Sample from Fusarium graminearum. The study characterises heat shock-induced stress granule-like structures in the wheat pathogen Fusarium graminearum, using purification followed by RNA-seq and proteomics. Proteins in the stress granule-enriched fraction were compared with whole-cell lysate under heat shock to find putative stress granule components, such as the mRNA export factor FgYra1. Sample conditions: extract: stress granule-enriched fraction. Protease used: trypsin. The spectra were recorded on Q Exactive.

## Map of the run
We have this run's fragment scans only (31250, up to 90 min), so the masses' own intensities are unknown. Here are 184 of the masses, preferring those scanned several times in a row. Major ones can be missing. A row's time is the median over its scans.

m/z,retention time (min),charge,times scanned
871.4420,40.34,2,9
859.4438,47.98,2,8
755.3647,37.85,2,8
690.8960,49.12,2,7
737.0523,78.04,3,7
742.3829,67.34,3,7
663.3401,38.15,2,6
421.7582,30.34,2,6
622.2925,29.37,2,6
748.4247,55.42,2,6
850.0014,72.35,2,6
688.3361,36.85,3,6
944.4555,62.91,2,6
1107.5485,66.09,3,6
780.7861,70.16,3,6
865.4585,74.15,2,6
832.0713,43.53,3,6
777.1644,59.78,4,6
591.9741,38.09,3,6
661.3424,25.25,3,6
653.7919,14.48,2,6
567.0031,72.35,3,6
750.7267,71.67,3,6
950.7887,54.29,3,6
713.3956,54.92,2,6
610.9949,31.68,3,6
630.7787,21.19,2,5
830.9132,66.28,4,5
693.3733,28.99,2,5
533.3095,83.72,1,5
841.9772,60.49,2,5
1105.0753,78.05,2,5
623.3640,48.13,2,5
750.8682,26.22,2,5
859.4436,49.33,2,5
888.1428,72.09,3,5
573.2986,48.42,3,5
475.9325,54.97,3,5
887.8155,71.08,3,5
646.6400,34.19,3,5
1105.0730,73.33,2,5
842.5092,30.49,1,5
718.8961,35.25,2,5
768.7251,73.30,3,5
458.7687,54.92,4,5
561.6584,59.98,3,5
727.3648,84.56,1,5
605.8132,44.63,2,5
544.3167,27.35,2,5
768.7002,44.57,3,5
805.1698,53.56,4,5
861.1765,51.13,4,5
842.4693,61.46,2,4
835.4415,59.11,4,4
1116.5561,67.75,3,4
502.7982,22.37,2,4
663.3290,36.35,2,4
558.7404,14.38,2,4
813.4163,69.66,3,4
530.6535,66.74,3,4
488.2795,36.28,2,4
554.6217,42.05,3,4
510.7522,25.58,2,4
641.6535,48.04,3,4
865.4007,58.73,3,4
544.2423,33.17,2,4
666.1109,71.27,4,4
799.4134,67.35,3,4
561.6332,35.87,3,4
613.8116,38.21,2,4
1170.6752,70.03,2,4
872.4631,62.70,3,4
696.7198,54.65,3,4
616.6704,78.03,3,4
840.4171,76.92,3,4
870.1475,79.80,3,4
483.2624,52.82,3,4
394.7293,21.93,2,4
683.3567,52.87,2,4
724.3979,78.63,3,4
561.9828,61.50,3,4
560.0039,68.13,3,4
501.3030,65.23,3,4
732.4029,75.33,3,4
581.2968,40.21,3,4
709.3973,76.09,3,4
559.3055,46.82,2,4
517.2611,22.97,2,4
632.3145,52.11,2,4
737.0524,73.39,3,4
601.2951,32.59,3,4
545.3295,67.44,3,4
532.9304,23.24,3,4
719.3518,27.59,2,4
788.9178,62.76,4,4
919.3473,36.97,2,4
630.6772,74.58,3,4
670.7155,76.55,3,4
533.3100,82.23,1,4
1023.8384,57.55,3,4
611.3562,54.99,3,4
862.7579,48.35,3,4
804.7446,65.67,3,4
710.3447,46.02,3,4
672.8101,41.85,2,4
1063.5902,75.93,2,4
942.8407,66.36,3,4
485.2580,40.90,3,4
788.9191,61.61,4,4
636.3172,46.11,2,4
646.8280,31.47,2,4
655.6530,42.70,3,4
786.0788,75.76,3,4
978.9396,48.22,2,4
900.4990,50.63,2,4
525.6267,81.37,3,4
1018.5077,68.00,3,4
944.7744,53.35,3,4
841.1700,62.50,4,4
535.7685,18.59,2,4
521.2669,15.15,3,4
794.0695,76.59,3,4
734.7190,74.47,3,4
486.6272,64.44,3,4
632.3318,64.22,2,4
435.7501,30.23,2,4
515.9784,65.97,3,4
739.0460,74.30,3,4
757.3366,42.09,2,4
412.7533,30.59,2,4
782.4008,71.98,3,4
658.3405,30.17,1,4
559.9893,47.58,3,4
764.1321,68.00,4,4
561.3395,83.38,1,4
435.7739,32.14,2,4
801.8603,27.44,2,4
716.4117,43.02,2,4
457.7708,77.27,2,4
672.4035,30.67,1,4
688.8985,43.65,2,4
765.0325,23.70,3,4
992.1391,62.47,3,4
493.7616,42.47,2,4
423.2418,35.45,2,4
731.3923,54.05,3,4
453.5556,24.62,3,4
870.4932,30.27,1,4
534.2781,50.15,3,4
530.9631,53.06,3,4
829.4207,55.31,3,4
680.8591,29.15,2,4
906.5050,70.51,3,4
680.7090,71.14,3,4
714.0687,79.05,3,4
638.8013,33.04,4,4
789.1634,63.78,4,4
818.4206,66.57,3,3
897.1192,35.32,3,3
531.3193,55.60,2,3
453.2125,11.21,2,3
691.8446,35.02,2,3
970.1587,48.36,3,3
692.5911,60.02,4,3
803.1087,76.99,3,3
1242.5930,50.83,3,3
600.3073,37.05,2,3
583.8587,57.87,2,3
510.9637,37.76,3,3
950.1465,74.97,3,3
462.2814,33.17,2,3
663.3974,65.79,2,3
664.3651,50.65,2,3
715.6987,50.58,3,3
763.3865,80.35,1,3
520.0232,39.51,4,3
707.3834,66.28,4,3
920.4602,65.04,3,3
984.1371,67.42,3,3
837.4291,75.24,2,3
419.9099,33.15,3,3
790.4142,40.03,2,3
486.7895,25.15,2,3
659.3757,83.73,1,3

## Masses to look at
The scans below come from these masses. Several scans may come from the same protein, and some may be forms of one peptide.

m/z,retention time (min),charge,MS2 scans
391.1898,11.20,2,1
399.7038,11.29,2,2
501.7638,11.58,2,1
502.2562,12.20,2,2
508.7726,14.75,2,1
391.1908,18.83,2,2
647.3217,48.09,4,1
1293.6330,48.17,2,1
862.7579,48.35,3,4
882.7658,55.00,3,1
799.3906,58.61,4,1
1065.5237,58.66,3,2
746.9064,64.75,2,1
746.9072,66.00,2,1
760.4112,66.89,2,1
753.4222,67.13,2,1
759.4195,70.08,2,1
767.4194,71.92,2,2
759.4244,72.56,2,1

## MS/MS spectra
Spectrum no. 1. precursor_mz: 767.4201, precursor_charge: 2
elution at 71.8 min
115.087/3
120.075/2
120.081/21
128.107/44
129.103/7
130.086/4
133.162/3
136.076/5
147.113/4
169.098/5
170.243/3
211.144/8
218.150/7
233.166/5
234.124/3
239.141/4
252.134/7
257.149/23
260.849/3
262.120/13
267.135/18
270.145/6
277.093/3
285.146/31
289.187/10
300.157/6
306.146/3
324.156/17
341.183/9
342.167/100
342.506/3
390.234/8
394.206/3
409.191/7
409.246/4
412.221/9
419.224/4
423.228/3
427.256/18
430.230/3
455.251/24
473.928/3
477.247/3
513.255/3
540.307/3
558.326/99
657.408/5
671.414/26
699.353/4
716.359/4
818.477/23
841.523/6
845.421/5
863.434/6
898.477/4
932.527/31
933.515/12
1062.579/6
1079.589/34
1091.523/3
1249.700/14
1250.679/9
Fragment ions: 147.113 -> y1, 218.150 -> y2, 289.187 -> y3, 390.234 -> y4, 558.326 -> y6, 671.414 -> y7, 818.477 -> y8, 932.527 -> y9, 1079.589 -> y10, 540.307 -> y10^2, 1249.700 -> y12, 285.146 -> b2, 342.167 -> b3, 455.251 -> b4, 716.359 -> b6, 863.434 -> b7, 129.103 -> y1-H2O, 130.086 -> y1-NH3, 1062.579 -> y10-NH3, 267.135 -> b2-H2O, 324.156 -> b3-H2O, 845.421 -> b7-H2O, 128.107 -> a1, 257.149 -> a2, 427.256 -> a4, 169.098 -> int PA, 211.144 -> int LP, 234.124 -> int FN-CO, 252.134 -> int PAT-H2O, 262.120 -> int FN, 270.145 -> int PAT, 300.157 -> int EGL, 341.183 -> int PATA, 409.191 -> int FNF, 412.221 -> int PATAA, 120.081 -> imm(F)
Leading candidate: [+42.0106]-LEGLFNFLPATAAK
Estimated probability: 85%
From: Mitochondrial outer membrane protein porin (VDAC, A0A3G9D3C1, Gibberella zeae)

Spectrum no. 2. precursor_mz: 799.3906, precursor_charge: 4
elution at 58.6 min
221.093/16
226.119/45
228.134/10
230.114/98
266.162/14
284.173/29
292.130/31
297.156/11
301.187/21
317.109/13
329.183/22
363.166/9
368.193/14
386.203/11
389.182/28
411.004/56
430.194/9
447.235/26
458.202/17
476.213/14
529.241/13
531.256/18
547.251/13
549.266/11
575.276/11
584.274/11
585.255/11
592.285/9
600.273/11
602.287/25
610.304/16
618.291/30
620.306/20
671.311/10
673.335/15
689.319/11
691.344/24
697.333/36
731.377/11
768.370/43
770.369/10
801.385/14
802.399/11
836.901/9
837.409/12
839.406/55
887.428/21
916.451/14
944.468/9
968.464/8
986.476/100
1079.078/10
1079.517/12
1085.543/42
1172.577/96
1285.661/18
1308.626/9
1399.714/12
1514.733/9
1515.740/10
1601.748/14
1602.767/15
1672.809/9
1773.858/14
Fragment ions: 284.173 -> y2, 447.235 -> y3, 610.304 -> y4, 697.333 -> y5, 768.370 -> y6, 839.406 -> y7, 986.476 -> y8, 1085.543 -> y9, 1172.577 -> y10, 1285.661 -> y11, 1399.714 -> y12, 1514.733 -> y13, 801.385 -> y14^2, 1672.809 -> y15, 836.901 -> y15^2, 1773.858 -> y16, 887.428 -> y16^2, 230.114 -> b3, 329.183 -> b4, 386.203 -> b5, 549.266 -> b6, 620.306 -> b7, 691.344 -> b8, 916.451 -> b10, 1079.517 -> b11, 1308.626 -> b14, 266.162 -> y2-H2O, 592.285 -> y4-H2O, 968.464 -> y8-H2O, 368.193 -> b5-H2O, 531.256 -> b6-H2O, 673.335 -> b8-H2O, 301.187 -> a4, 221.093 -> int GY, 226.119 -> int PQ, 228.134 -> int NL, 292.130 -> int QY, 297.156 -> int APQ, 317.109 -> int SDN, 363.166 -> int GYAA, 389.182 -> int PQY, 430.194 -> int SDNL, 476.213 -> int PQYS, 547.251 -> int PQYSA, 618.291 -> int PQYSAA, 837.409 -> y15^2 13C, 1515.740 -> y13 13C
Leading candidate: SAAVGYAAPQYSAAITASDNLSVFAASYYHK
Estimated probability: 99%
From: Mitochondrial outer membrane protein porin (VDAC, A0A3G9D3C1, Gibberella zeae)

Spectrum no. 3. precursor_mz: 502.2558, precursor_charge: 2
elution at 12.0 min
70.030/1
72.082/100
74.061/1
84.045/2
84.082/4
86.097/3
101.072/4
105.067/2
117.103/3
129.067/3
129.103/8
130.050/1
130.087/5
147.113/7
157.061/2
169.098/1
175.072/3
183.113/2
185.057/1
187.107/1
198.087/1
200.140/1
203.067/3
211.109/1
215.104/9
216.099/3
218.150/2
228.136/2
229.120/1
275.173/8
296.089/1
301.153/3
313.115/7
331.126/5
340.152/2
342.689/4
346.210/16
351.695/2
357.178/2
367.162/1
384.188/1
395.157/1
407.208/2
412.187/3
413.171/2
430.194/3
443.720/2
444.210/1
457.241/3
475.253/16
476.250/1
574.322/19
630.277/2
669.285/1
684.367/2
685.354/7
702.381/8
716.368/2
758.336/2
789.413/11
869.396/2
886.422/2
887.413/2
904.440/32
Fragment ions: 147.113 -> y1, 218.150 -> y2, 275.173 -> y3, 346.210 -> y4, 475.253 -> y5, 574.322 -> y6, 702.381 -> y7, 351.695 -> y7^2, 789.413 -> y8, 904.440 -> y9, 215.104 -> b2, 430.194 -> b4, 129.103 -> y1-H2O, 130.087 -> y1-NH3, 200.140 -> y2-H2O, 457.241 -> y5-H2O, 684.367 -> y7-H2O, 685.354 -> y7-NH3, 342.689 -> y7-H2O^2, 886.422 -> y9-H2O, 887.413 -> y9-NH3, 443.720 -> y9-H2O^2, 444.210 -> y9-NH3^2, 412.187 -> b4-H2O, 413.171 -> b4-NH3, 187.107 -> a2, 129.067 -> int AG, 175.072 -> int N[+0.9840]S-CO, 185.057 -> int N[+0.9840]S-H2O, 198.087 -> int SQ-H2O, 203.067 -> int N[+0.9840]S, 211.109 -> int VE-H2O, 216.099 -> int SQ, 228.136 -> int QV, 229.120 -> int VE, 313.115 -> int N[+0.9840]SQ-H2O, 331.126 -> int N[+0.9840]SQ, 357.178 -> int QVE, 72.082 -> imm(V), 84.045 -> imm(E-H2O), 84.082 -> imm(K-NH3), 101.072 -> imm(Q)
Leading candidate: VN[+0.9840]SQVEAGAK
Estimated probability: 99%
From: Mitochondrial outer membrane protein porin (VDAC, A0A3G9D3C1, Gibberella zeae)

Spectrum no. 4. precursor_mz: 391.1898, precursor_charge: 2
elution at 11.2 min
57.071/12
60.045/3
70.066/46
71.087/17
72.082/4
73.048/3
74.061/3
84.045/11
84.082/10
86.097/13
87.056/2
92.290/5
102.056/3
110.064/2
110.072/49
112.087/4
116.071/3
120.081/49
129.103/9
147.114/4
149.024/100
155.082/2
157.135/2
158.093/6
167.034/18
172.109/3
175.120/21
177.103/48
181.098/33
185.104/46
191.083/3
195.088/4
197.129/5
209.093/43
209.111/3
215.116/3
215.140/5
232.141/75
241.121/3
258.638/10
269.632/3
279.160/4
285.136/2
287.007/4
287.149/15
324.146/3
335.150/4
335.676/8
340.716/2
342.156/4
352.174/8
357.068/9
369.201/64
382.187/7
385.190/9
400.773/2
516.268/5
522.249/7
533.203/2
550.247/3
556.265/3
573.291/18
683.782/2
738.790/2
Fragment ions: 175.120 -> y1, 232.141 -> y2, 369.201 -> y3, 516.268 -> y4, 258.638 -> y4^2, 573.291 -> y5, 287.149 -> y5^2, 335.676 -> y6^2, 209.093 -> b2, 550.247 -> b5, 158.093 -> y1-NH3, 215.116 -> y2-NH3, 352.174 -> y3-NH3, 556.265 -> y5-NH3, 191.083 -> b2-H2O, 84.045 -> a1, 181.098 -> a2, 522.249 -> a5, 382.187 -> parent-H2O^2, 155.082 -> int PG, 195.088 -> int HG, 285.136 -> int FH, 342.156 -> int GFH, 70.066 -> imm(P), 110.072 -> imm(H), 112.087 -> imm(R-NH3), 120.081 -> imm(F)
Leading candidate: [-17.0265]-QPGFHGR
Estimated probability: 99%
From: Mitochondrial outer membrane protein porin (VDAC, A0A3G9D3C1, Gibberella zeae)

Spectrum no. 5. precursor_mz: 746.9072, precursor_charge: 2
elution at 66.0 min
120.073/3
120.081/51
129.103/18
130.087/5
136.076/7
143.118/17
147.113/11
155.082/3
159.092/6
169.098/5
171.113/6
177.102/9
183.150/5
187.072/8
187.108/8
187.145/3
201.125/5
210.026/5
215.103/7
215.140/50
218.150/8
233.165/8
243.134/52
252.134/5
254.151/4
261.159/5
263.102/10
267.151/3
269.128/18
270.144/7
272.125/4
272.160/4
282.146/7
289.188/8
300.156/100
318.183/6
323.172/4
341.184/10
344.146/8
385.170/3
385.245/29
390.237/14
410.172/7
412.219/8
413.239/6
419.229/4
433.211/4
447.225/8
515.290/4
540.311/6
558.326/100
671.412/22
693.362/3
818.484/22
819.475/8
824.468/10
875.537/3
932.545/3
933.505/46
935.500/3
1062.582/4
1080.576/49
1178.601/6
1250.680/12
Against scan 1, the neutral mass is about 41.03 Da lighter. Recurring here: scan 1's y1, y2, y3, y4, y6, y7 and y8.
Fragment ions: 147.113 -> y1, 218.150 -> y2, 289.188 -> y3, 390.237 -> y4, 558.326 -> y6, 671.412 -> y7, 818.484 -> y8, 933.505 -> y9, 1080.576 -> y10, 1250.680 -> y12, 243.134 -> b2, 300.156 -> b3, 413.239 -> b4, 129.103 -> y1-H2O, 130.087 -> y1-NH3, 201.125 -> y2-NH3, 540.311 -> y6-H2O, 282.146 -> b3-H2O, 215.140 -> a2, 272.160 -> a3, 385.245 -> a4, 143.118 -> int GL-CO, 169.098 -> int PA, 171.113 -> int GL, 187.072 -> int EG, 233.165 -> int LF-CO, 252.134 -> int PAT-H2O, 261.159 -> int LF, 263.102 -> int FN[+0.9840], 270.144 -> int PAT, 318.183 -> int GLF, 341.184 -> int PATA, 410.172 -> int FN[+0.9840]F, 412.219 -> int PATAA, 433.211 -> int GLFN[+0.9840], 447.225 -> int EGLF, 120.081 -> imm(F)
Leading candidate: LEGLFN[+0.9840]FLPATAAK
Estimated probability: 99%
From: Mitochondrial outer membrane protein porin (VDAC, A0A3G9D3C1, Gibberella zeae)

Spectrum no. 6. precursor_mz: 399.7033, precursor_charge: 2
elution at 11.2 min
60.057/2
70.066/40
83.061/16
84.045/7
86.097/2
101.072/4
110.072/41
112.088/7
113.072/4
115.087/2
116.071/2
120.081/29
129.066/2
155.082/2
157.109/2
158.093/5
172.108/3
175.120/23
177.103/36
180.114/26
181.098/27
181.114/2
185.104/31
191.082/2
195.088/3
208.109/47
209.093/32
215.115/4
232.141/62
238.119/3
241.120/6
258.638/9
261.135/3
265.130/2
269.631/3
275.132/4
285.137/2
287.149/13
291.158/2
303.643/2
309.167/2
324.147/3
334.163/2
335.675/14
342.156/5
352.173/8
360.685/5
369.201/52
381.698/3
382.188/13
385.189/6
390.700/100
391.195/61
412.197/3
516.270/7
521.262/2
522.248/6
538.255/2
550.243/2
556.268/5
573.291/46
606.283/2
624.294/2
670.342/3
Against scan 4, the neutral mass is about 17.03 Da heavier. Recurring here: scan 4's y1, y2, y3, y4, y4^2, y5, y5^2 and y6^2.
Fragment ions: 175.120 -> y1, 232.141 -> y2, 369.201 -> y3, 516.270 -> y4, 258.638 -> y4^2, 573.291 -> y5, 287.149 -> y5^2, 670.342 -> y6, 335.675 -> y6^2, 624.294 -> b6, 157.109 -> y1-H2O, 158.093 -> y1-NH3, 215.115 -> y2-NH3, 352.173 -> y3-NH3, 556.268 -> y5-NH3, 208.109 -> b2-H2O, 209.093 -> b2-NH3, 265.130 -> b3-H2O, 412.197 -> b4-H2O, 550.243 -> b5-NH3, 275.132 -> b5-H2O^2, 606.283 -> b6-H2O, 303.643 -> b6-H2O^2, 101.072 -> a1, 390.700 -> parent-H2O^2, 391.195 -> parent-NH3^2, 155.082 -> int PG, 195.088 -> int HG, 285.137 -> int FH, 342.156 -> int GFH, 70.066 -> imm(P), 84.045 -> imm(Q-NH3), 110.072 -> imm(H), 112.088 -> imm(R-NH3), 120.081 -> imm(F)
Leading candidate: QPGFHGR
Estimated probability: 99%
From: Mitochondrial outer membrane protein porin (VDAC, A0A3G9D3C1, Gibberella zeae)

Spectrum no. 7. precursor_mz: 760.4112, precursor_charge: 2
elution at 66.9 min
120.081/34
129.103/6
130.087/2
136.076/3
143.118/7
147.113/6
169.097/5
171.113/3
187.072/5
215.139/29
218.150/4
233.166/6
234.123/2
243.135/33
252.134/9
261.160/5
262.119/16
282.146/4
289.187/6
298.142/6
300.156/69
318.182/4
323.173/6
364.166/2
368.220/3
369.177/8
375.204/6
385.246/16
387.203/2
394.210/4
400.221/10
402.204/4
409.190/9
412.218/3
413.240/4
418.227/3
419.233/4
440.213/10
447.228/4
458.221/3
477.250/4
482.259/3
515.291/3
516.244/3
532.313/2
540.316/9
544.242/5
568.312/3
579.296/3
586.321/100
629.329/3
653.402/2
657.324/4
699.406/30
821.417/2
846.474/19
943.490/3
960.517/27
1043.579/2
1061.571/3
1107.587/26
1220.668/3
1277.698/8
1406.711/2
Relative to scan 1, the neutral mass is about 14.02 Da lighter. The peaks in common include scan 1's y1, y2 and y3.
Fragment ions: 147.113 -> y1, 218.150 -> y2, 289.187 -> y3, 418.227 -> y4, 586.321 -> y6, 699.406 -> y7, 846.474 -> y8, 960.517 -> y9, 1107.587 -> y10, 1220.668 -> y11, 1277.698 -> y12, 243.135 -> b2, 300.156 -> b3, 413.240 -> b4, 821.417 -> b7, 129.103 -> y1-H2O, 130.087 -> y1-NH3, 400.221 -> y4-H2O, 568.312 -> y6-H2O, 943.490 -> y9-NH3, 282.146 -> b3-H2O, 657.324 -> b6-NH3, 215.139 -> a2, 385.246 -> a4, 143.118 -> int GL-CO, 169.097 -> int PA, 171.113 -> int GL, 187.072 -> int EG, 233.166 -> int LF-CO, 234.123 -> int FN-CO, 261.160 -> int LF, 262.119 -> int FN, 298.142 -> int PAT[+27.9949], 318.182 -> int GLF, 369.177 -> int PAT[+27.9949]A, 375.204 -> int LFN, 409.190 -> int FNF, 440.213 -> int PAT[+27.9949]AA, 447.228 -> int EGLF, 120.081 -> imm(F)
Leading candidate: LEGLFNFLPAT[+27.9949]AAK
Estimated probability: 90%
From: Mitochondrial outer membrane protein porin (VDAC, A0A3G9D3C1, Gibberella zeae)

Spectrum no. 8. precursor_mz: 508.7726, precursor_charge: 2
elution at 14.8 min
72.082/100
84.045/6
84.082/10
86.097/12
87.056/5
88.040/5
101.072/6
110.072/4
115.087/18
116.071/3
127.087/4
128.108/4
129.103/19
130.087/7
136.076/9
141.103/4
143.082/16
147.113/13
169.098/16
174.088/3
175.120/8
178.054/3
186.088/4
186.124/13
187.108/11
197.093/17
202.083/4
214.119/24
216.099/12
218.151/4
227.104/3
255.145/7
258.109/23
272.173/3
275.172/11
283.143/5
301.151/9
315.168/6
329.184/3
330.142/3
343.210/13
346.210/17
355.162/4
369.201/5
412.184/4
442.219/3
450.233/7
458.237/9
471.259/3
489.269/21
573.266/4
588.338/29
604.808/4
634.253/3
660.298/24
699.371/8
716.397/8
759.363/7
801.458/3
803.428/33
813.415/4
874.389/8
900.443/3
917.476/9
Compared with scan 3, this peptide measures about 13.03 Da heavier. Shared peaks include that scan's y1, y2, y3 and y4. Shifted by that mass: scan 3's y9 to 917.476.
Fragment ions: 147.113 -> y1, 218.151 -> y2, 275.172 -> y3, 346.210 -> y4, 489.269 -> y5, 588.338 -> y6, 716.397 -> y7, 803.428 -> y8, 917.476 -> y9, 214.119 -> b2, 301.151 -> b3, 129.103 -> y1-H2O, 130.087 -> y1-NH3, 329.184 -> y4-NH3, 471.259 -> y5-H2O, 699.371 -> y7-NH3, 900.443 -> y9-NH3, 450.233 -> y9-H2O^2, 197.093 -> b2-NH3, 283.143 -> b3-H2O, 412.184 -> b4-NH3, 186.124 -> a2, 174.088 -> int NS-CO, 202.083 -> int NS, 216.099 -> int SQ, 315.168 -> int SQV, 330.142 -> int NSQ, 72.082 -> imm(V), 84.045 -> imm(Q-NH3), 84.082 -> imm(K-NH3), 87.056 -> imm(N), 101.072 -> imm(Q)
Leading candidate: VNSQVE[+14.0157]AGAK
Estimated probability: 90%
From: Mitochondrial outer membrane protein porin (VDAC, A0A3G9D3C1, Gibberella zeae)

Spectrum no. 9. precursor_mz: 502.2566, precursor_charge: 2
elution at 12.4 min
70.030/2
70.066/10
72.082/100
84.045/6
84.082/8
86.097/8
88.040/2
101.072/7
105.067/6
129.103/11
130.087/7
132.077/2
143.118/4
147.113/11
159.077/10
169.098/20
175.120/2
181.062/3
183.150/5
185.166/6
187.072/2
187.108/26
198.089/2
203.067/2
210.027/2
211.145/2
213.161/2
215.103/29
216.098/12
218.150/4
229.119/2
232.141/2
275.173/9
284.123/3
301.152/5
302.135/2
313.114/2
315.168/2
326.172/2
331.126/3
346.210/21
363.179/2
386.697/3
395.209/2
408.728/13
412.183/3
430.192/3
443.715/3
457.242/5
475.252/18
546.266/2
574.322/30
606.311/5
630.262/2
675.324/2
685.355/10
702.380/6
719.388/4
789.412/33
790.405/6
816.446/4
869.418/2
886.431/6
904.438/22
The same precursor as scan 3 and at about the same time. Recurring here: that scan's y2, y3, y4, y5, y6, y7, y8 and y9.
Fragment ions: 147.113 -> y1, 218.150 -> y2, 275.173 -> y3, 346.210 -> y4, 475.252 -> y5, 574.322 -> y6, 702.380 -> y7, 789.412 -> y8, 395.209 -> y8^2, 904.438 -> y9, 215.103 -> b2, 302.135 -> b3, 430.192 -> b4, 129.103 -> y1-H2O, 130.087 -> y1-NH3, 457.242 -> y5-H2O, 685.355 -> y7-NH3, 386.697 -> y8-NH3^2, 886.431 -> y9-H2O, 443.715 -> y9-H2O^2, 284.123 -> b3-H2O, 412.183 -> b4-H2O, 187.108 -> a2, 198.089 -> int SQ-H2O, 203.067 -> int N[+0.9840]S, 216.098 -> int SQ, 229.119 -> int VE, 313.114 -> int N[+0.9840]SQ-H2O, 315.168 -> int SQV, 331.126 -> int N[+0.9840]SQ, 72.082 -> imm(V), 84.045 -> imm(E-H2O), 84.082 -> imm(K-NH3), 101.072 -> imm(Q)
Leading candidate: VN[+0.9840]SQVEAGAK
Estimated probability: 99%
From: Mitochondrial outer membrane protein porin (VDAC, A0A3G9D3C1, Gibberella zeae)

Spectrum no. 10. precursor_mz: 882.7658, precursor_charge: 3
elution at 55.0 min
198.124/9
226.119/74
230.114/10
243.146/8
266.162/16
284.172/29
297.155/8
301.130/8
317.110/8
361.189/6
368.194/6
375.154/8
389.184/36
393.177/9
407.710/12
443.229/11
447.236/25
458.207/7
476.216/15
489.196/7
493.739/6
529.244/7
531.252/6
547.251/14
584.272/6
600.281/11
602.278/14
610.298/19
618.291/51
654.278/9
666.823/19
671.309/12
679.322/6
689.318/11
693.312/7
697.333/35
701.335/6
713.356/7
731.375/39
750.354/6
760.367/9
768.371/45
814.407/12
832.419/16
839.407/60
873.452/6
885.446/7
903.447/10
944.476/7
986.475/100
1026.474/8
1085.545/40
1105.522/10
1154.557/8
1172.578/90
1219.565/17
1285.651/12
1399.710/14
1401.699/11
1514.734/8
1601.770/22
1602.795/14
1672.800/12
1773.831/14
Compared with scan 2, the neutral mass is about 548.26 Da lighter. Shared peaks include that scan's y7, y8, y9, y10, y11, y12, y13 and y15. Shifted by that mass: that scan's b10 to 368.194 (b4 here), b11 to 531.252 (b5 here), b14 to 760.367 (b8 here).
Fragment ions: 284.172 -> y2, 447.236 -> y3, 610.298 -> y4, 697.333 -> y5, 768.371 -> y6, 839.407 -> y7, 986.475 -> y8, 493.739 -> y8^2, 1085.545 -> y9, 1172.578 -> y10, 1285.651 -> y11, 1399.710 -> y12, 1514.734 -> y13, 1601.770 -> y14, 1672.800 -> y15, 368.194 -> b4, 531.252 -> b5, 618.291 -> b6, 760.367 -> b8, 873.452 -> b9, 266.162 -> y2-H2O, 679.322 -> y5-H2O, 750.354 -> y6-H2O, 1154.557 -> y10-H2O, 600.281 -> b6-H2O, 671.309 -> b7-H2O, 198.124 -> int PQ-CO, 226.119 -> int PQ, 230.114 -> int SAA, 297.155 -> int APQ, 301.130 -> int YH, 317.110 -> int SDN, 375.154 -> int TASD, 389.184 -> int PQY, 393.177 -> int YSAA, 476.216 -> int PQYS, 547.251 -> int PQYSA
Leading candidate: AAPQYSAAITASDNLSVFAASYYHK
Estimated probability: 99%
From: Mitochondrial outer membrane protein porin (VDAC, A0A3G9D3C1, Gibberella zeae)

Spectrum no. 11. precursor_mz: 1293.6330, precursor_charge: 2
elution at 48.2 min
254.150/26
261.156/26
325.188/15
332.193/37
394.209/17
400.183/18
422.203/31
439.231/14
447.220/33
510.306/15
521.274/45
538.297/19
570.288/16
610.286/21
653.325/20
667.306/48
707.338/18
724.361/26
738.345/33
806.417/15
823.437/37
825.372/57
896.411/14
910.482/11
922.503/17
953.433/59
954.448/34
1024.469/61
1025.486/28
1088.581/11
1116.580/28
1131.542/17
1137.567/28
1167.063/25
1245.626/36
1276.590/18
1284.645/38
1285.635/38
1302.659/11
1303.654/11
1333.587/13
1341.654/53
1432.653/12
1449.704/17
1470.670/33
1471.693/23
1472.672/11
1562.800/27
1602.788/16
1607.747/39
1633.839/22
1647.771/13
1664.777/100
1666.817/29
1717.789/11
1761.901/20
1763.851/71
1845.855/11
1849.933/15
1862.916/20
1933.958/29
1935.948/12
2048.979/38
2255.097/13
Fragment ions: 261.156 -> y2, 332.193 -> y3, 447.220 -> y4, 610.286 -> y5, 667.306 -> y6, 738.345 -> y7, 825.372 -> y8, 896.411 -> y9, 953.433 -> y10, 1024.469 -> y11, 1137.567 -> y12, 1284.645 -> y13, 1341.654 -> y14, 1470.670 -> y15, 1607.747 -> y16, 1664.777 -> y17, 1763.851 -> y18, 1862.916 -> y19, 1933.958 -> y20, 2048.979 -> y21, 1131.542 -> y23^2, 1167.063 -> y24^2, 254.150 -> b3, 325.188 -> b4, 439.231 -> b5, 538.297 -> b6, 653.325 -> b7, 724.361 -> b8, 823.437 -> b9, 922.503 -> b10, 1116.580 -> b12, 1245.626 -> b13, 1302.659 -> b14, 1449.704 -> b15, 1562.800 -> b16, 1633.839 -> b17, 1761.901 -> b19, 2255.097 -> b24, 1647.771 -> y17-NH3, 1845.855 -> y19-NH3, 422.203 -> b5-NH3, 521.274 -> b6-NH3, 707.338 -> b8-NH3, 806.417 -> b9-NH3, 1285.635 -> b14-NH3, 510.306 -> a6, 1088.581 -> a12, 400.183 -> int ANVD, 1303.654 -> b14 13C
Leading candidate: GPVANVDAVVGHEGFLAGASAGYDANK
Estimated probability: 99%
From: Mitochondrial outer membrane protein porin (VDAC, A0A3G9D3C1, Gibberella zeae)

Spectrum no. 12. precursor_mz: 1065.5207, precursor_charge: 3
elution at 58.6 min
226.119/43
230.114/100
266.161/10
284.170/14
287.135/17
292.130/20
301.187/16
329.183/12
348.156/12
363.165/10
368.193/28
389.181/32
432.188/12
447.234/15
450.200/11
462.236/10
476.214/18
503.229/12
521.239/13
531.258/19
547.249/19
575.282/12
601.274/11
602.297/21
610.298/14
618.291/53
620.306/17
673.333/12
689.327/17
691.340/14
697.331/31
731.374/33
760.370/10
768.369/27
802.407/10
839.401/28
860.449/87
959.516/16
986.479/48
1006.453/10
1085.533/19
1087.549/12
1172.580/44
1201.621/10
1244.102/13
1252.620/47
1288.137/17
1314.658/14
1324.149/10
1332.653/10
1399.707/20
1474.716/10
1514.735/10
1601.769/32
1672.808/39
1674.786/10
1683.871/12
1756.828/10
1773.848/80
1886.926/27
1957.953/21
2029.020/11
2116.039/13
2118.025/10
The same neutral mass as scan 2, in a different charge state and at about the same time. Recurring here: that scan's y7, y8, y9, y10, y12, y13, y15 and y16.
Fragment ions: 284.170 -> y2, 447.234 -> y3, 610.298 -> y4, 697.331 -> y5, 768.369 -> y6, 839.401 -> y7, 986.479 -> y8, 1085.533 -> y9, 1172.580 -> y10, 1399.707 -> y12, 1514.735 -> y13, 1601.769 -> y14, 1672.808 -> y15, 1773.848 -> y16, 1886.926 -> y17, 1957.953 -> y18, 2029.020 -> y19, 2116.039 -> y20, 1252.620 -> y23^2, 1288.137 -> y24^2, 230.114 -> b3, 329.183 -> b4, 620.306 -> b7, 691.340 -> b8, 266.161 -> y2-H2O, 1756.828 -> y16-NH3, 1244.102 -> y23-NH3^2, 1314.658 -> y25-H2O^2, 1474.716 -> y28-NH3^2, 368.193 -> b5-H2O, 531.258 -> b6-H2O, 602.297 -> b7-H2O, 673.333 -> b8-H2O, 301.187 -> a4, 226.119 -> int PQ, 292.130 -> int QY, 363.165 -> int GYAA, 389.181 -> int PQY, 450.200 -> int QYSA, 476.214 -> int PQYS, 547.249 -> int PQYSA, 618.291 -> int PQYSAA
Leading candidate: SAAVGYAAPQYSAAITASDNLSVFAASYYHK
Estimated probability: 99%
From: Mitochondrial outer membrane protein porin (VDAC, A0A3G9D3C1, Gibberella zeae)

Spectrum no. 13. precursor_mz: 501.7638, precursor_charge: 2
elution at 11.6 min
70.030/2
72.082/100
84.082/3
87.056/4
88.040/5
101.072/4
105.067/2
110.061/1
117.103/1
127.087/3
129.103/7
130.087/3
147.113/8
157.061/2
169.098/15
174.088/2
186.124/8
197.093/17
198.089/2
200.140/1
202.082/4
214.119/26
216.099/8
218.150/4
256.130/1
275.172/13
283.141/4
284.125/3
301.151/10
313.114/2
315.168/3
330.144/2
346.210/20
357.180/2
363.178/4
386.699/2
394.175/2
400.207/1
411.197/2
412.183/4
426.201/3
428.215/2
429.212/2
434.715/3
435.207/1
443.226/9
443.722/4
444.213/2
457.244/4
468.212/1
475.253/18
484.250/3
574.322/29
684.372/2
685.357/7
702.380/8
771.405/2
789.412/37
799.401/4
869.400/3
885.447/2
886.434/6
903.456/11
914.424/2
Relative to scan 3, this peptide measures about 0.98 Da lighter. Recurring here: scan 3's y1, y2, y3, y4, y5, y6, y7 and y8. Moved by the same mass: that scan's b2 to 214.119, b4 to 429.212, y9 to 903.456.
Fragment ions: 147.113 -> y1, 218.150 -> y2, 275.172 -> y3, 346.210 -> y4, 475.253 -> y5, 574.322 -> y6, 702.380 -> y7, 789.412 -> y8, 903.456 -> y9, 214.119 -> b2, 301.151 -> b3, 429.212 -> b4, 129.103 -> y1-H2O, 130.087 -> y1-NH3, 200.140 -> y2-H2O, 457.244 -> y5-H2O, 684.372 -> y7-H2O, 685.357 -> y7-NH3, 771.405 -> y8-H2O, 386.699 -> y8-NH3^2, 885.447 -> y9-H2O, 886.434 -> y9-NH3, 443.226 -> y9-H2O^2, 443.722 -> y9-NH3^2, 197.093 -> b2-NH3, 283.141 -> b3-H2O, 284.125 -> b3-NH3, 411.197 -> b4-H2O, 412.183 -> b4-NH3, 186.124 -> a2, 174.088 -> int NS-CO, 198.089 -> int SQ-H2O, 202.082 -> int NS, 216.099 -> int SQ, 315.168 -> int SQV, 330.144 -> int NSQ, 357.180 -> int QVE, 428.215 -> int QVEA, 444.213 -> int SQVE, 72.082 -> imm(V), 84.082 -> imm(K-NH3), 87.056 -> imm(N), 101.072 -> imm(Q)
Leading candidate: VNSQVEAGAK
Estimated probability: 99%
From: Mitochondrial outer membrane protein porin (VDAC, A0A3G9D3C1, Gibberella zeae)

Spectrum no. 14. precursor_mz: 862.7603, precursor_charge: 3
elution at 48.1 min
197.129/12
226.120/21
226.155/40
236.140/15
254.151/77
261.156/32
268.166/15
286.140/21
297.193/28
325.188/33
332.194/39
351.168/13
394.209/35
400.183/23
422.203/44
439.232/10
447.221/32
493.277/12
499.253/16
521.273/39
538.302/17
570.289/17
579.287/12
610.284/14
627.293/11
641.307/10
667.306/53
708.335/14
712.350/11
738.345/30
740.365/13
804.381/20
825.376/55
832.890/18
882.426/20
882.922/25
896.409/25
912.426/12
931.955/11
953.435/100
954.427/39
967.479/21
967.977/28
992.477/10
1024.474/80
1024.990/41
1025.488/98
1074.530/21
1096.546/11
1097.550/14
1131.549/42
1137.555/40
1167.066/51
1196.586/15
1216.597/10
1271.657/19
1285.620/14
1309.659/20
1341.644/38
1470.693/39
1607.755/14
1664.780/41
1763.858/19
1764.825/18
The same neutral mass as scan 11, in a different charge state and at about the same time. Recurring here: scan 11's y12, y14, y15, y16, y17, y18, y23^2 and y24^2.
Fragment ions: 261.156 -> y2, 332.194 -> y3, 447.221 -> y4, 610.284 -> y5, 667.306 -> y6, 738.345 -> y7, 825.376 -> y8, 896.409 -> y9, 953.435 -> y10, 1024.474 -> y11, 1137.555 -> y12, 1341.644 -> y14, 1470.693 -> y15, 1607.755 -> y16, 804.381 -> y16^2, 1664.780 -> y17, 832.890 -> y17^2, 1763.858 -> y18, 882.426 -> y18^2, 931.955 -> y19^2, 967.479 -> y20^2, 1024.990 -> y21^2, 1074.530 -> y22^2, 1131.549 -> y23^2, 1167.066 -> y24^2, 1216.597 -> y25^2, 254.151 -> b3, 325.188 -> b4, 439.232 -> b5, 538.302 -> b6, 236.140 -> b3-H2O, 422.203 -> b5-NH3, 521.273 -> b6-NH3, 1285.620 -> b14-NH3, 226.155 -> a3, 297.193 -> a4, 197.129 -> int PV, 268.166 -> int PVA, 286.140 -> int VDA, 400.183 -> int ANVD, 882.922 -> y18^2 13C, 967.977 -> y20^2 13C, 1025.488 -> y21^2 13C
Leading candidate: GPVANVDAVVGHEGFLAGASAGYDANK
Estimated probability: 99%
From: Mitochondrial outer membrane protein porin (VDAC, A0A3G9D3C1, Gibberella zeae)

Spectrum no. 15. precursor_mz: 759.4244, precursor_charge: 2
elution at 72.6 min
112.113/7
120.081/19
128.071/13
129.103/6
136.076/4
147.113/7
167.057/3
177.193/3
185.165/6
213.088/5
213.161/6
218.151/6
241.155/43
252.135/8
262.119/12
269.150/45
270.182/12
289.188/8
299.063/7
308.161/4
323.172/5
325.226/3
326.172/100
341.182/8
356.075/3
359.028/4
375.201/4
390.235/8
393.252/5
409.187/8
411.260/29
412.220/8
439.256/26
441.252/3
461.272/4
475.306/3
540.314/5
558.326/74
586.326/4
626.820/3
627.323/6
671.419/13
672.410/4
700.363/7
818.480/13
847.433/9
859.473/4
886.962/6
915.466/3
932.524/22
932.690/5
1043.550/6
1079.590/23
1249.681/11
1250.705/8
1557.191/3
Relative to scan 7, the neutral mass is about 1.97 Da lighter. Recurring here: scan 7's y1, y2 and y3.
Fragment ions: 147.113 -> y1, 218.151 -> y2, 289.188 -> y3, 390.235 -> y4, 461.272 -> y5, 558.326 -> y6, 818.480 -> y8, 932.524 -> y9, 1079.590 -> y10, 269.150 -> b2, 326.172 -> b3, 439.256 -> b4, 586.326 -> b5, 700.363 -> b6, 847.433 -> b7, 129.103 -> y1-H2O, 540.314 -> y6-H2O, 308.161 -> b3-H2O, 112.113 -> a1, 241.155 -> a2, 411.260 -> a4, 262.119 -> int FN, 341.182 -> int PATA, 375.201 -> int LFN, 409.187 -> int FNF, 412.220 -> int PATAA, 120.081 -> imm(F)
Leading candidate: [+26.0157]-LEGLFNFLPATAAK
Estimated probability: 90%
From: Mitochondrial outer membrane protein porin (VDAC, A0A3G9D3C1, Gibberella zeae)

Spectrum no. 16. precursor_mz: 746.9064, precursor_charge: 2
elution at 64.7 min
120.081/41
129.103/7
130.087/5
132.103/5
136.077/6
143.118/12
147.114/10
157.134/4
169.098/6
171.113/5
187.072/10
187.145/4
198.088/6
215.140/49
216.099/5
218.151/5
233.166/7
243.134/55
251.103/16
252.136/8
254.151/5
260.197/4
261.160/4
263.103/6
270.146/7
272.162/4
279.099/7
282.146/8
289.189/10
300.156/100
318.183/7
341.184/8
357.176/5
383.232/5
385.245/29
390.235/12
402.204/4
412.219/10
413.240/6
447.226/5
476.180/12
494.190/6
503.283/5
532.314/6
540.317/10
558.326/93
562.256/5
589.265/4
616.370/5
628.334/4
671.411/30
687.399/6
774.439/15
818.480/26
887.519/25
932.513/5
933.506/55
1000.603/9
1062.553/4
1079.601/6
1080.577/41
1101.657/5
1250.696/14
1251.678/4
The same precursor as scan 5. Recurring here: scan 5's y2, y3, y4, y6, y7, y8, y9 and y10.
Fragment ions: 147.114 -> y1, 218.151 -> y2, 289.189 -> y3, 390.235 -> y4, 558.326 -> y6, 671.411 -> y7, 818.480 -> y8, 933.506 -> y9, 1080.577 -> y10, 243.134 -> b2, 300.156 -> b3, 413.240 -> b4, 129.103 -> y1-H2O, 130.087 -> y1-NH3, 540.317 -> y6-H2O, 282.146 -> b3-H2O, 215.140 -> a2, 272.162 -> a3, 385.245 -> a4, 143.118 -> int GL-CO, 169.098 -> int PA, 171.113 -> int GL, 187.072 -> int EG, 233.166 -> int LF-CO, 252.136 -> int PAT-H2O, 261.160 -> int LF, 263.103 -> int FN[+0.9840], 270.146 -> int PAT, 318.183 -> int GLF, 341.184 -> int PATA, 383.232 -> int LPAT, 412.219 -> int PATAA, 447.226 -> int EGLF, 120.081 -> imm(F)
Leading candidate: LEGLFN[+0.9840]FLPATAAK
Estimated probability: 99%
From: Mitochondrial outer membrane protein porin (VDAC, A0A3G9D3C1, Gibberella zeae)

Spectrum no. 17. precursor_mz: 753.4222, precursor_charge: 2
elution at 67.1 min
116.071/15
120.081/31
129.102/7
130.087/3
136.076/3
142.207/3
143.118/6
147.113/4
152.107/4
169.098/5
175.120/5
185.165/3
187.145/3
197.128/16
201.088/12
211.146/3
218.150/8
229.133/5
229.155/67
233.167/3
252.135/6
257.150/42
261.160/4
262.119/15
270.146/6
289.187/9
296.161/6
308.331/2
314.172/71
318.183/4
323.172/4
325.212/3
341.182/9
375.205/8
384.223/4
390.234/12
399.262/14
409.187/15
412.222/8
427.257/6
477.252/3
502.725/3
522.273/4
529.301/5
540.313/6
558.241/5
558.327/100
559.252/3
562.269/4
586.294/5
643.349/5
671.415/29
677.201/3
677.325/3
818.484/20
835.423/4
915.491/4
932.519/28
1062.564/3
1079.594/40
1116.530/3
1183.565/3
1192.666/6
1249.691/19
Against scan 15, this peptide measures about 12.00 Da lighter. Recurring here: scan 15's y1, y2, y3, y4, y6, y8, y9 and y10. Moved by the same mass: scan 15's b2 to 257.150, b3 to 314.172, b4 to 427.257, b7 to 835.423.
Fragment ions: 147.113 -> y1, 218.150 -> y2, 289.187 -> y3, 390.234 -> y4, 558.327 -> y6, 671.415 -> y7, 818.484 -> y8, 932.519 -> y9, 1079.594 -> y10, 1192.666 -> y11, 1249.691 -> y12, 257.150 -> b2, 314.172 -> b3, 427.257 -> b4, 835.423 -> b7, 129.102 -> y1-H2O, 130.087 -> y1-NH3, 540.313 -> y6-H2O, 915.491 -> y9-NH3, 1062.564 -> y10-NH3, 296.161 -> b3-H2O, 229.155 -> a2, 399.262 -> a4, 169.098 -> int PA, 201.088 -> int E[+14.0157]G, 211.146 -> int LP, 233.167 -> int LF-CO, 252.135 -> int PAT-H2O, 261.160 -> int LF, 262.119 -> int FN, 270.146 -> int PAT, 318.183 -> int GLF, 341.182 -> int PATA, 375.205 -> int LFN, 409.187 -> int FNF, 412.222 -> int PATAA, 522.273 -> int LFNF, 120.081 -> imm(F)
Leading candidate: LE[+14.0157]GLFNFLPATAAK
Estimated probability: 90%
From: Mitochondrial outer membrane protein porin (VDAC, A0A3G9D3C1, Gibberella zeae)

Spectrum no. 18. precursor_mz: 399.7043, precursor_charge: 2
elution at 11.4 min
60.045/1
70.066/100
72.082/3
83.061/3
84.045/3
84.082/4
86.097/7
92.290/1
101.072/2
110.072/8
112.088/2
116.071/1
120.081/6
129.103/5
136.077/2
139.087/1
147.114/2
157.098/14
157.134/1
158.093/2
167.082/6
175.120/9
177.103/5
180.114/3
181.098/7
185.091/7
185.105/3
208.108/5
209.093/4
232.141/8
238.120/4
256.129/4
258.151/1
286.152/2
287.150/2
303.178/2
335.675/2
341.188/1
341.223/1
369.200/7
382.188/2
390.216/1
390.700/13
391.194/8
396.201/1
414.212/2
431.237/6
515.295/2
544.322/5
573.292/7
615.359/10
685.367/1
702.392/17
Same precursor as scan 6 and at about the same time. Shared peaks include scan 6's y1, y2, y3, y5, y5^2 and y6^2.
Fragment ions: 175.120 -> y1, 232.141 -> y2, 369.200 -> y3, 573.292 -> y5, 287.150 -> y5^2, 335.675 -> y6^2, 158.093 -> y1-NH3, 208.108 -> b2-H2O, 209.093 -> b2-NH3, 101.072 -> a1, 390.700 -> parent-H2O^2, 391.194 -> parent-NH3^2, 70.066 -> imm(P), 84.045 -> imm(Q-NH3), 110.072 -> imm(H), 112.088 -> imm(R-NH3), 120.081 -> imm(F)
Leading candidate: QPGFHGR
Estimated probability: 98%
From: Mitochondrial outer membrane protein porin (VDAC, A0A3G9D3C1, Gibberella zeae)

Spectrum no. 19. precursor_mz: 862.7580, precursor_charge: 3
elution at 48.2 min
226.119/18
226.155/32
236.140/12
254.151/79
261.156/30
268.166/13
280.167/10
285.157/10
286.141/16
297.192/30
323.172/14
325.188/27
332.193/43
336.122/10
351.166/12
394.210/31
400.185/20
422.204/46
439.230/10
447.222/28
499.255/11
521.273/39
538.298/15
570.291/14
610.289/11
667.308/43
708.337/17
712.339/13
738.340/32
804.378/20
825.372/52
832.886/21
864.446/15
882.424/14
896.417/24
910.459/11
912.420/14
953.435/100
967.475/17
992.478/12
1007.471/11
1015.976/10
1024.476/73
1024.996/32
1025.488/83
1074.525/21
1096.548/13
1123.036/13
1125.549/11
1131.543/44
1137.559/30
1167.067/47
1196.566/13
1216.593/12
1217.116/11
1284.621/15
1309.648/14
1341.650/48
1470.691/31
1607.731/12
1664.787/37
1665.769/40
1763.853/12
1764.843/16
Same neutral mass as scan 11, at another charge and at about the same time. The peaks in common include that scan's y13, y14, y15, y16, y17, y18, y23^2 and y24^2.
Fragment ions: 261.156 -> y2, 332.193 -> y3, 447.222 -> y4, 610.289 -> y5, 667.308 -> y6, 738.340 -> y7, 825.372 -> y8, 896.417 -> y9, 953.435 -> y10, 1024.476 -> y11, 1137.559 -> y12, 1284.621 -> y13, 1341.650 -> y14, 1470.691 -> y15, 1607.731 -> y16, 804.378 -> y16^2, 1664.787 -> y17, 832.886 -> y17^2, 1763.853 -> y18, 882.424 -> y18^2, 967.475 -> y20^2, 1024.996 -> y21^2, 1074.525 -> y22^2, 1131.543 -> y23^2, 1167.067 -> y24^2, 1216.593 -> y25^2, 254.151 -> b3, 325.188 -> b4, 439.230 -> b5, 538.298 -> b6, 1015.976 -> y21-H2O^2, 1123.036 -> y23-NH3^2, 236.140 -> b3-H2O, 422.204 -> b5-NH3, 521.273 -> b6-NH3, 226.155 -> a3, 297.192 -> a4, 268.166 -> int PVA, 285.157 -> int VAN, 286.141 -> int VDA, 336.122 -> int GYD, 400.185 -> int ANVD, 1025.488 -> y11 13C, 1764.843 -> y18 13C
Leading candidate: GPVANVDAVVGHEGFLAGASAGYDANK
Estimated probability: 99%
From: Mitochondrial outer membrane protein porin (VDAC, A0A3G9D3C1, Gibberella zeae)

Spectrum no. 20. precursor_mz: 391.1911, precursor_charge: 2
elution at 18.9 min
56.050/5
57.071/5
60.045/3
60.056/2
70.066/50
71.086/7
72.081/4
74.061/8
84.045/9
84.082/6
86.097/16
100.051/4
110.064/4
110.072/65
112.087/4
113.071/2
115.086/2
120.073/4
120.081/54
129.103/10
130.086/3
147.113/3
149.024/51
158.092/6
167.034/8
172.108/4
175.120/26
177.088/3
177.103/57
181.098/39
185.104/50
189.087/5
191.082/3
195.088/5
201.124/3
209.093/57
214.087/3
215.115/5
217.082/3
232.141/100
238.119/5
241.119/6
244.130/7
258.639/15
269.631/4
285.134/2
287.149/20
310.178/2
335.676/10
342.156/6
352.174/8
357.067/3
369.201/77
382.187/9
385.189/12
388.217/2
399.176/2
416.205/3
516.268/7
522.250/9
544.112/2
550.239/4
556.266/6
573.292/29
Same precursor as scan 4, but 8 min later. Shared peaks include scan 4's y1, y2, y3, y4, y4^2, y5, y5^2 and y6^2.
Fragment ions: 175.120 -> y1, 232.141 -> y2, 369.201 -> y3, 516.268 -> y4, 258.639 -> y4^2, 573.292 -> y5, 287.149 -> y5^2, 335.676 -> y6^2, 209.093 -> b2, 550.239 -> b5, 158.092 -> y1-NH3, 215.115 -> y2-NH3, 352.174 -> y3-NH3, 556.266 -> y5-NH3, 191.082 -> b2-H2O, 84.045 -> a1, 181.098 -> a2, 238.119 -> a3, 522.250 -> a5, 382.187 -> parent-H2O^2, 195.088 -> int HG, 285.134 -> int FH, 342.156 -> int GFH, 399.176 -> int GFHG, 70.066 -> imm(P), 110.072 -> imm(H), 112.087 -> imm(R-NH3), 120.081 -> imm(F)
Leading candidate: [-17.0265]-QPGFHGR
Estimated probability: 99%
From: Mitochondrial outer membrane protein porin (VDAC, A0A3G9D3C1, Gibberella zeae)

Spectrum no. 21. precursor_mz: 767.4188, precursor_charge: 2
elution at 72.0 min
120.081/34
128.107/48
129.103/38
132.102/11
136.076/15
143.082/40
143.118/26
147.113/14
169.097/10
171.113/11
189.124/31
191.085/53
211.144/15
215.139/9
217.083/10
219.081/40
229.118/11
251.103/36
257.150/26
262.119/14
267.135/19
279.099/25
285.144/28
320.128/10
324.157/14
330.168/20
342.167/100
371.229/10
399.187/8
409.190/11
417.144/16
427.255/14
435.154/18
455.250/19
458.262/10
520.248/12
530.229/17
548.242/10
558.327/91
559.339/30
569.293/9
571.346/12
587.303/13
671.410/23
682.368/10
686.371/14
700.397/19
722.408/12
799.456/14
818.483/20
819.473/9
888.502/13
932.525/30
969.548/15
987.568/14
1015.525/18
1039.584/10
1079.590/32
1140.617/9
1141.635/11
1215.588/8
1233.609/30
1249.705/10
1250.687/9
Same precursor as scan 1 and at about the same time. Shared peaks include that scan's b4, y1, y6, y7, y8, y9, y10 and y12.
Fragment ions: 147.113 -> y1, 558.327 -> y6, 671.410 -> y7, 818.483 -> y8, 932.525 -> y9, 1079.590 -> y10, 1249.705 -> y12, 285.144 -> b2, 342.167 -> b3, 455.250 -> b4, 129.103 -> y1-H2O, 267.135 -> b2-H2O, 324.157 -> b3-H2O, 128.107 -> a1, 257.150 -> a2, 427.255 -> a4, 409.190 -> int FNF, 120.081 -> imm(F)
Leading candidate: [+42.0106]-LEGLFNFLPATAAK
Estimated probability: 85%
From: Mitochondrial outer membrane protein porin (VDAC, A0A3G9D3C1, Gibberella zeae)

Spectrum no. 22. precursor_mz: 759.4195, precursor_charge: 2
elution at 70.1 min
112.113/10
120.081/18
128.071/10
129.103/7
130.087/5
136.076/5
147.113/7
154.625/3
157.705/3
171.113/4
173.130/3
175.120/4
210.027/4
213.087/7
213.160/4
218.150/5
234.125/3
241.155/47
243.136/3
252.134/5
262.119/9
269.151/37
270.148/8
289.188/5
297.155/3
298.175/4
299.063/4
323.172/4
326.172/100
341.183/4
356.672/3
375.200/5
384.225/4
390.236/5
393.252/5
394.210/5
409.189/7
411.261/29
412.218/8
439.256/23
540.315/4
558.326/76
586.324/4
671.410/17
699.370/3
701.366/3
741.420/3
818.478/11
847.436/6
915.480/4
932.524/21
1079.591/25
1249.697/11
Same precursor as scan 15, but 2 min earlier. The peaks in common include that scan's y1, y2, y3, y4, y6, y8, y9 and y10.
Fragment ions: 147.113 -> y1, 218.150 -> y2, 289.188 -> y3, 390.236 -> y4, 558.326 -> y6, 671.410 -> y7, 818.478 -> y8, 932.524 -> y9, 1079.591 -> y10, 1249.697 -> y12, 269.151 -> b2, 326.172 -> b3, 439.256 -> b4, 586.324 -> b5, 847.436 -> b7, 129.103 -> y1-H2O, 130.087 -> y1-NH3, 540.315 -> y6-H2O, 112.113 -> a1, 241.155 -> a2, 298.175 -> a3, 411.261 -> a4, 171.113 -> int GL, 234.125 -> int FN-CO, 262.119 -> int FN, 341.183 -> int PATA, 409.189 -> int FNF, 412.218 -> int PATAA, 120.081 -> imm(F)
Leading candidate: [+26.0157]-LEGLFNFLPATAAK
Estimated probability: 90%
From: Mitochondrial outer membrane protein porin (VDAC, A0A3G9D3C1, Gibberella zeae)

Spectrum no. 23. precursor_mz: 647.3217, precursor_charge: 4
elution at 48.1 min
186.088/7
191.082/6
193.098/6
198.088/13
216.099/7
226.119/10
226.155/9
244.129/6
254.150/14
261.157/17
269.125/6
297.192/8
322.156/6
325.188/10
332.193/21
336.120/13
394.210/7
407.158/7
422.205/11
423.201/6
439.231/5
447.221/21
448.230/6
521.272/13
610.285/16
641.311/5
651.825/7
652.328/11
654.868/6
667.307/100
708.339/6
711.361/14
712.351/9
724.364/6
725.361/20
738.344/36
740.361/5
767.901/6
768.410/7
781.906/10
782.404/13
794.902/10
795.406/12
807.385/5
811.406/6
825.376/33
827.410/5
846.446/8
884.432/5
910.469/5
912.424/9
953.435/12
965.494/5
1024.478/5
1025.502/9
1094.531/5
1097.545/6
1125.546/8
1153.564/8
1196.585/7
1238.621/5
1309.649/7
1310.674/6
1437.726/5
The same neutral mass as scan 14, at another charge and at about the same time. Recurring here: that scan's y3, y4, y5, y6, y7, y8, y10 and y11.
Fragment ions: 261.157 -> y2, 332.193 -> y3, 447.221 -> y4, 610.285 -> y5, 667.307 -> y6, 738.344 -> y7, 825.376 -> y8, 953.435 -> y10, 1024.478 -> y11, 811.406 -> y25^3, 254.150 -> b3, 325.188 -> b4, 439.231 -> b5, 724.364 -> b8, 651.825 -> b14^2, 725.361 -> b15^2, 781.906 -> b16^2, 244.129 -> y2-NH3, 422.205 -> b5-NH3, 521.272 -> b6-NH3, 226.155 -> a3, 297.192 -> a4, 186.088 -> int AN, 198.088 -> int GAS-H2O, 216.099 -> int GAS, 336.120 -> int GYD, 407.158 -> int AGYD, 423.201 -> int VGHE, 782.404 -> b16^2 13C
Leading candidate: GPVANVDAVVGHEGFLAGASAGYDANK
Estimated probability: 99%
From: Mitochondrial outer membrane protein porin (VDAC, A0A3G9D3C1, Gibberella zeae)

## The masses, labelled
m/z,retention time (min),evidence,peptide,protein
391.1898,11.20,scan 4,[-17.0265]-QPGFHGR,VDAC
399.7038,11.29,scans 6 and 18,QPGFHGR,VDAC
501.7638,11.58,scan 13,VNSQVEAGAK,VDAC
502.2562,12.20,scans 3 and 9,VN[+0.9840]SQVEAGAK,VDAC
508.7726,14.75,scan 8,VNSQVE[+14.0157]AGAK,VDAC
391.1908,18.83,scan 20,[-17.0265]-QPGFHGR,VDAC
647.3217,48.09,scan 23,GPVANVDAVVGHEGFLAGASAGYDANK,VDAC
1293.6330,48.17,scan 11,GPVANVDAVVGHEGFLAGASAGYDANK,VDAC
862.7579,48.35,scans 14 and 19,GPVANVDAVVGHEGFLAGASAGYDANK,VDAC
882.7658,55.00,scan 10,AAPQYSAAITASDNLSVFAASYYHK,VDAC
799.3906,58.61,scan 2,SAAVGYAAPQYSAAITASDNLSVFAASYYHK,VDAC
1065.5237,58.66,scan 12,SAAVGYAAPQYSAAITASDNLSVFAASYYHK,VDAC
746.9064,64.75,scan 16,LEGLFN[+0.9840]FLPATAAK,VDAC
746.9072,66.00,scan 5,LEGLFN[+0.9840]FLPATAAK,VDAC
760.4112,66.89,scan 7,LEGLFNFLPAT[+27.9949]AAK,VDAC
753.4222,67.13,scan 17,LE[+14.0157]GLFNFLPATAAK,VDAC
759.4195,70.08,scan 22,[+26.0157]-LEGLFNFLPATAAK,VDAC
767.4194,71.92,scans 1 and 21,[+42.0106]-LEGLFNFLPATAAK,VDAC
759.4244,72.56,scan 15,[+26.0157]-LEGLFNFLPATAAK,VDAC

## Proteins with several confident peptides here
- Scans 1, 2, 3, 4, 5, 6, 7, 8, 9, 10, 11, 12, 13, 14, 15, 16, 17, 18, 19, 20, 21, 22 and 23: 6 peptides of Mitochondrial outer membrane protein porin (VDAC, A0A3G9D3C1, Gibberella zeae). These scans cover residues 96-109, 119-125, 133-159 and 166-206 of its 283 residues.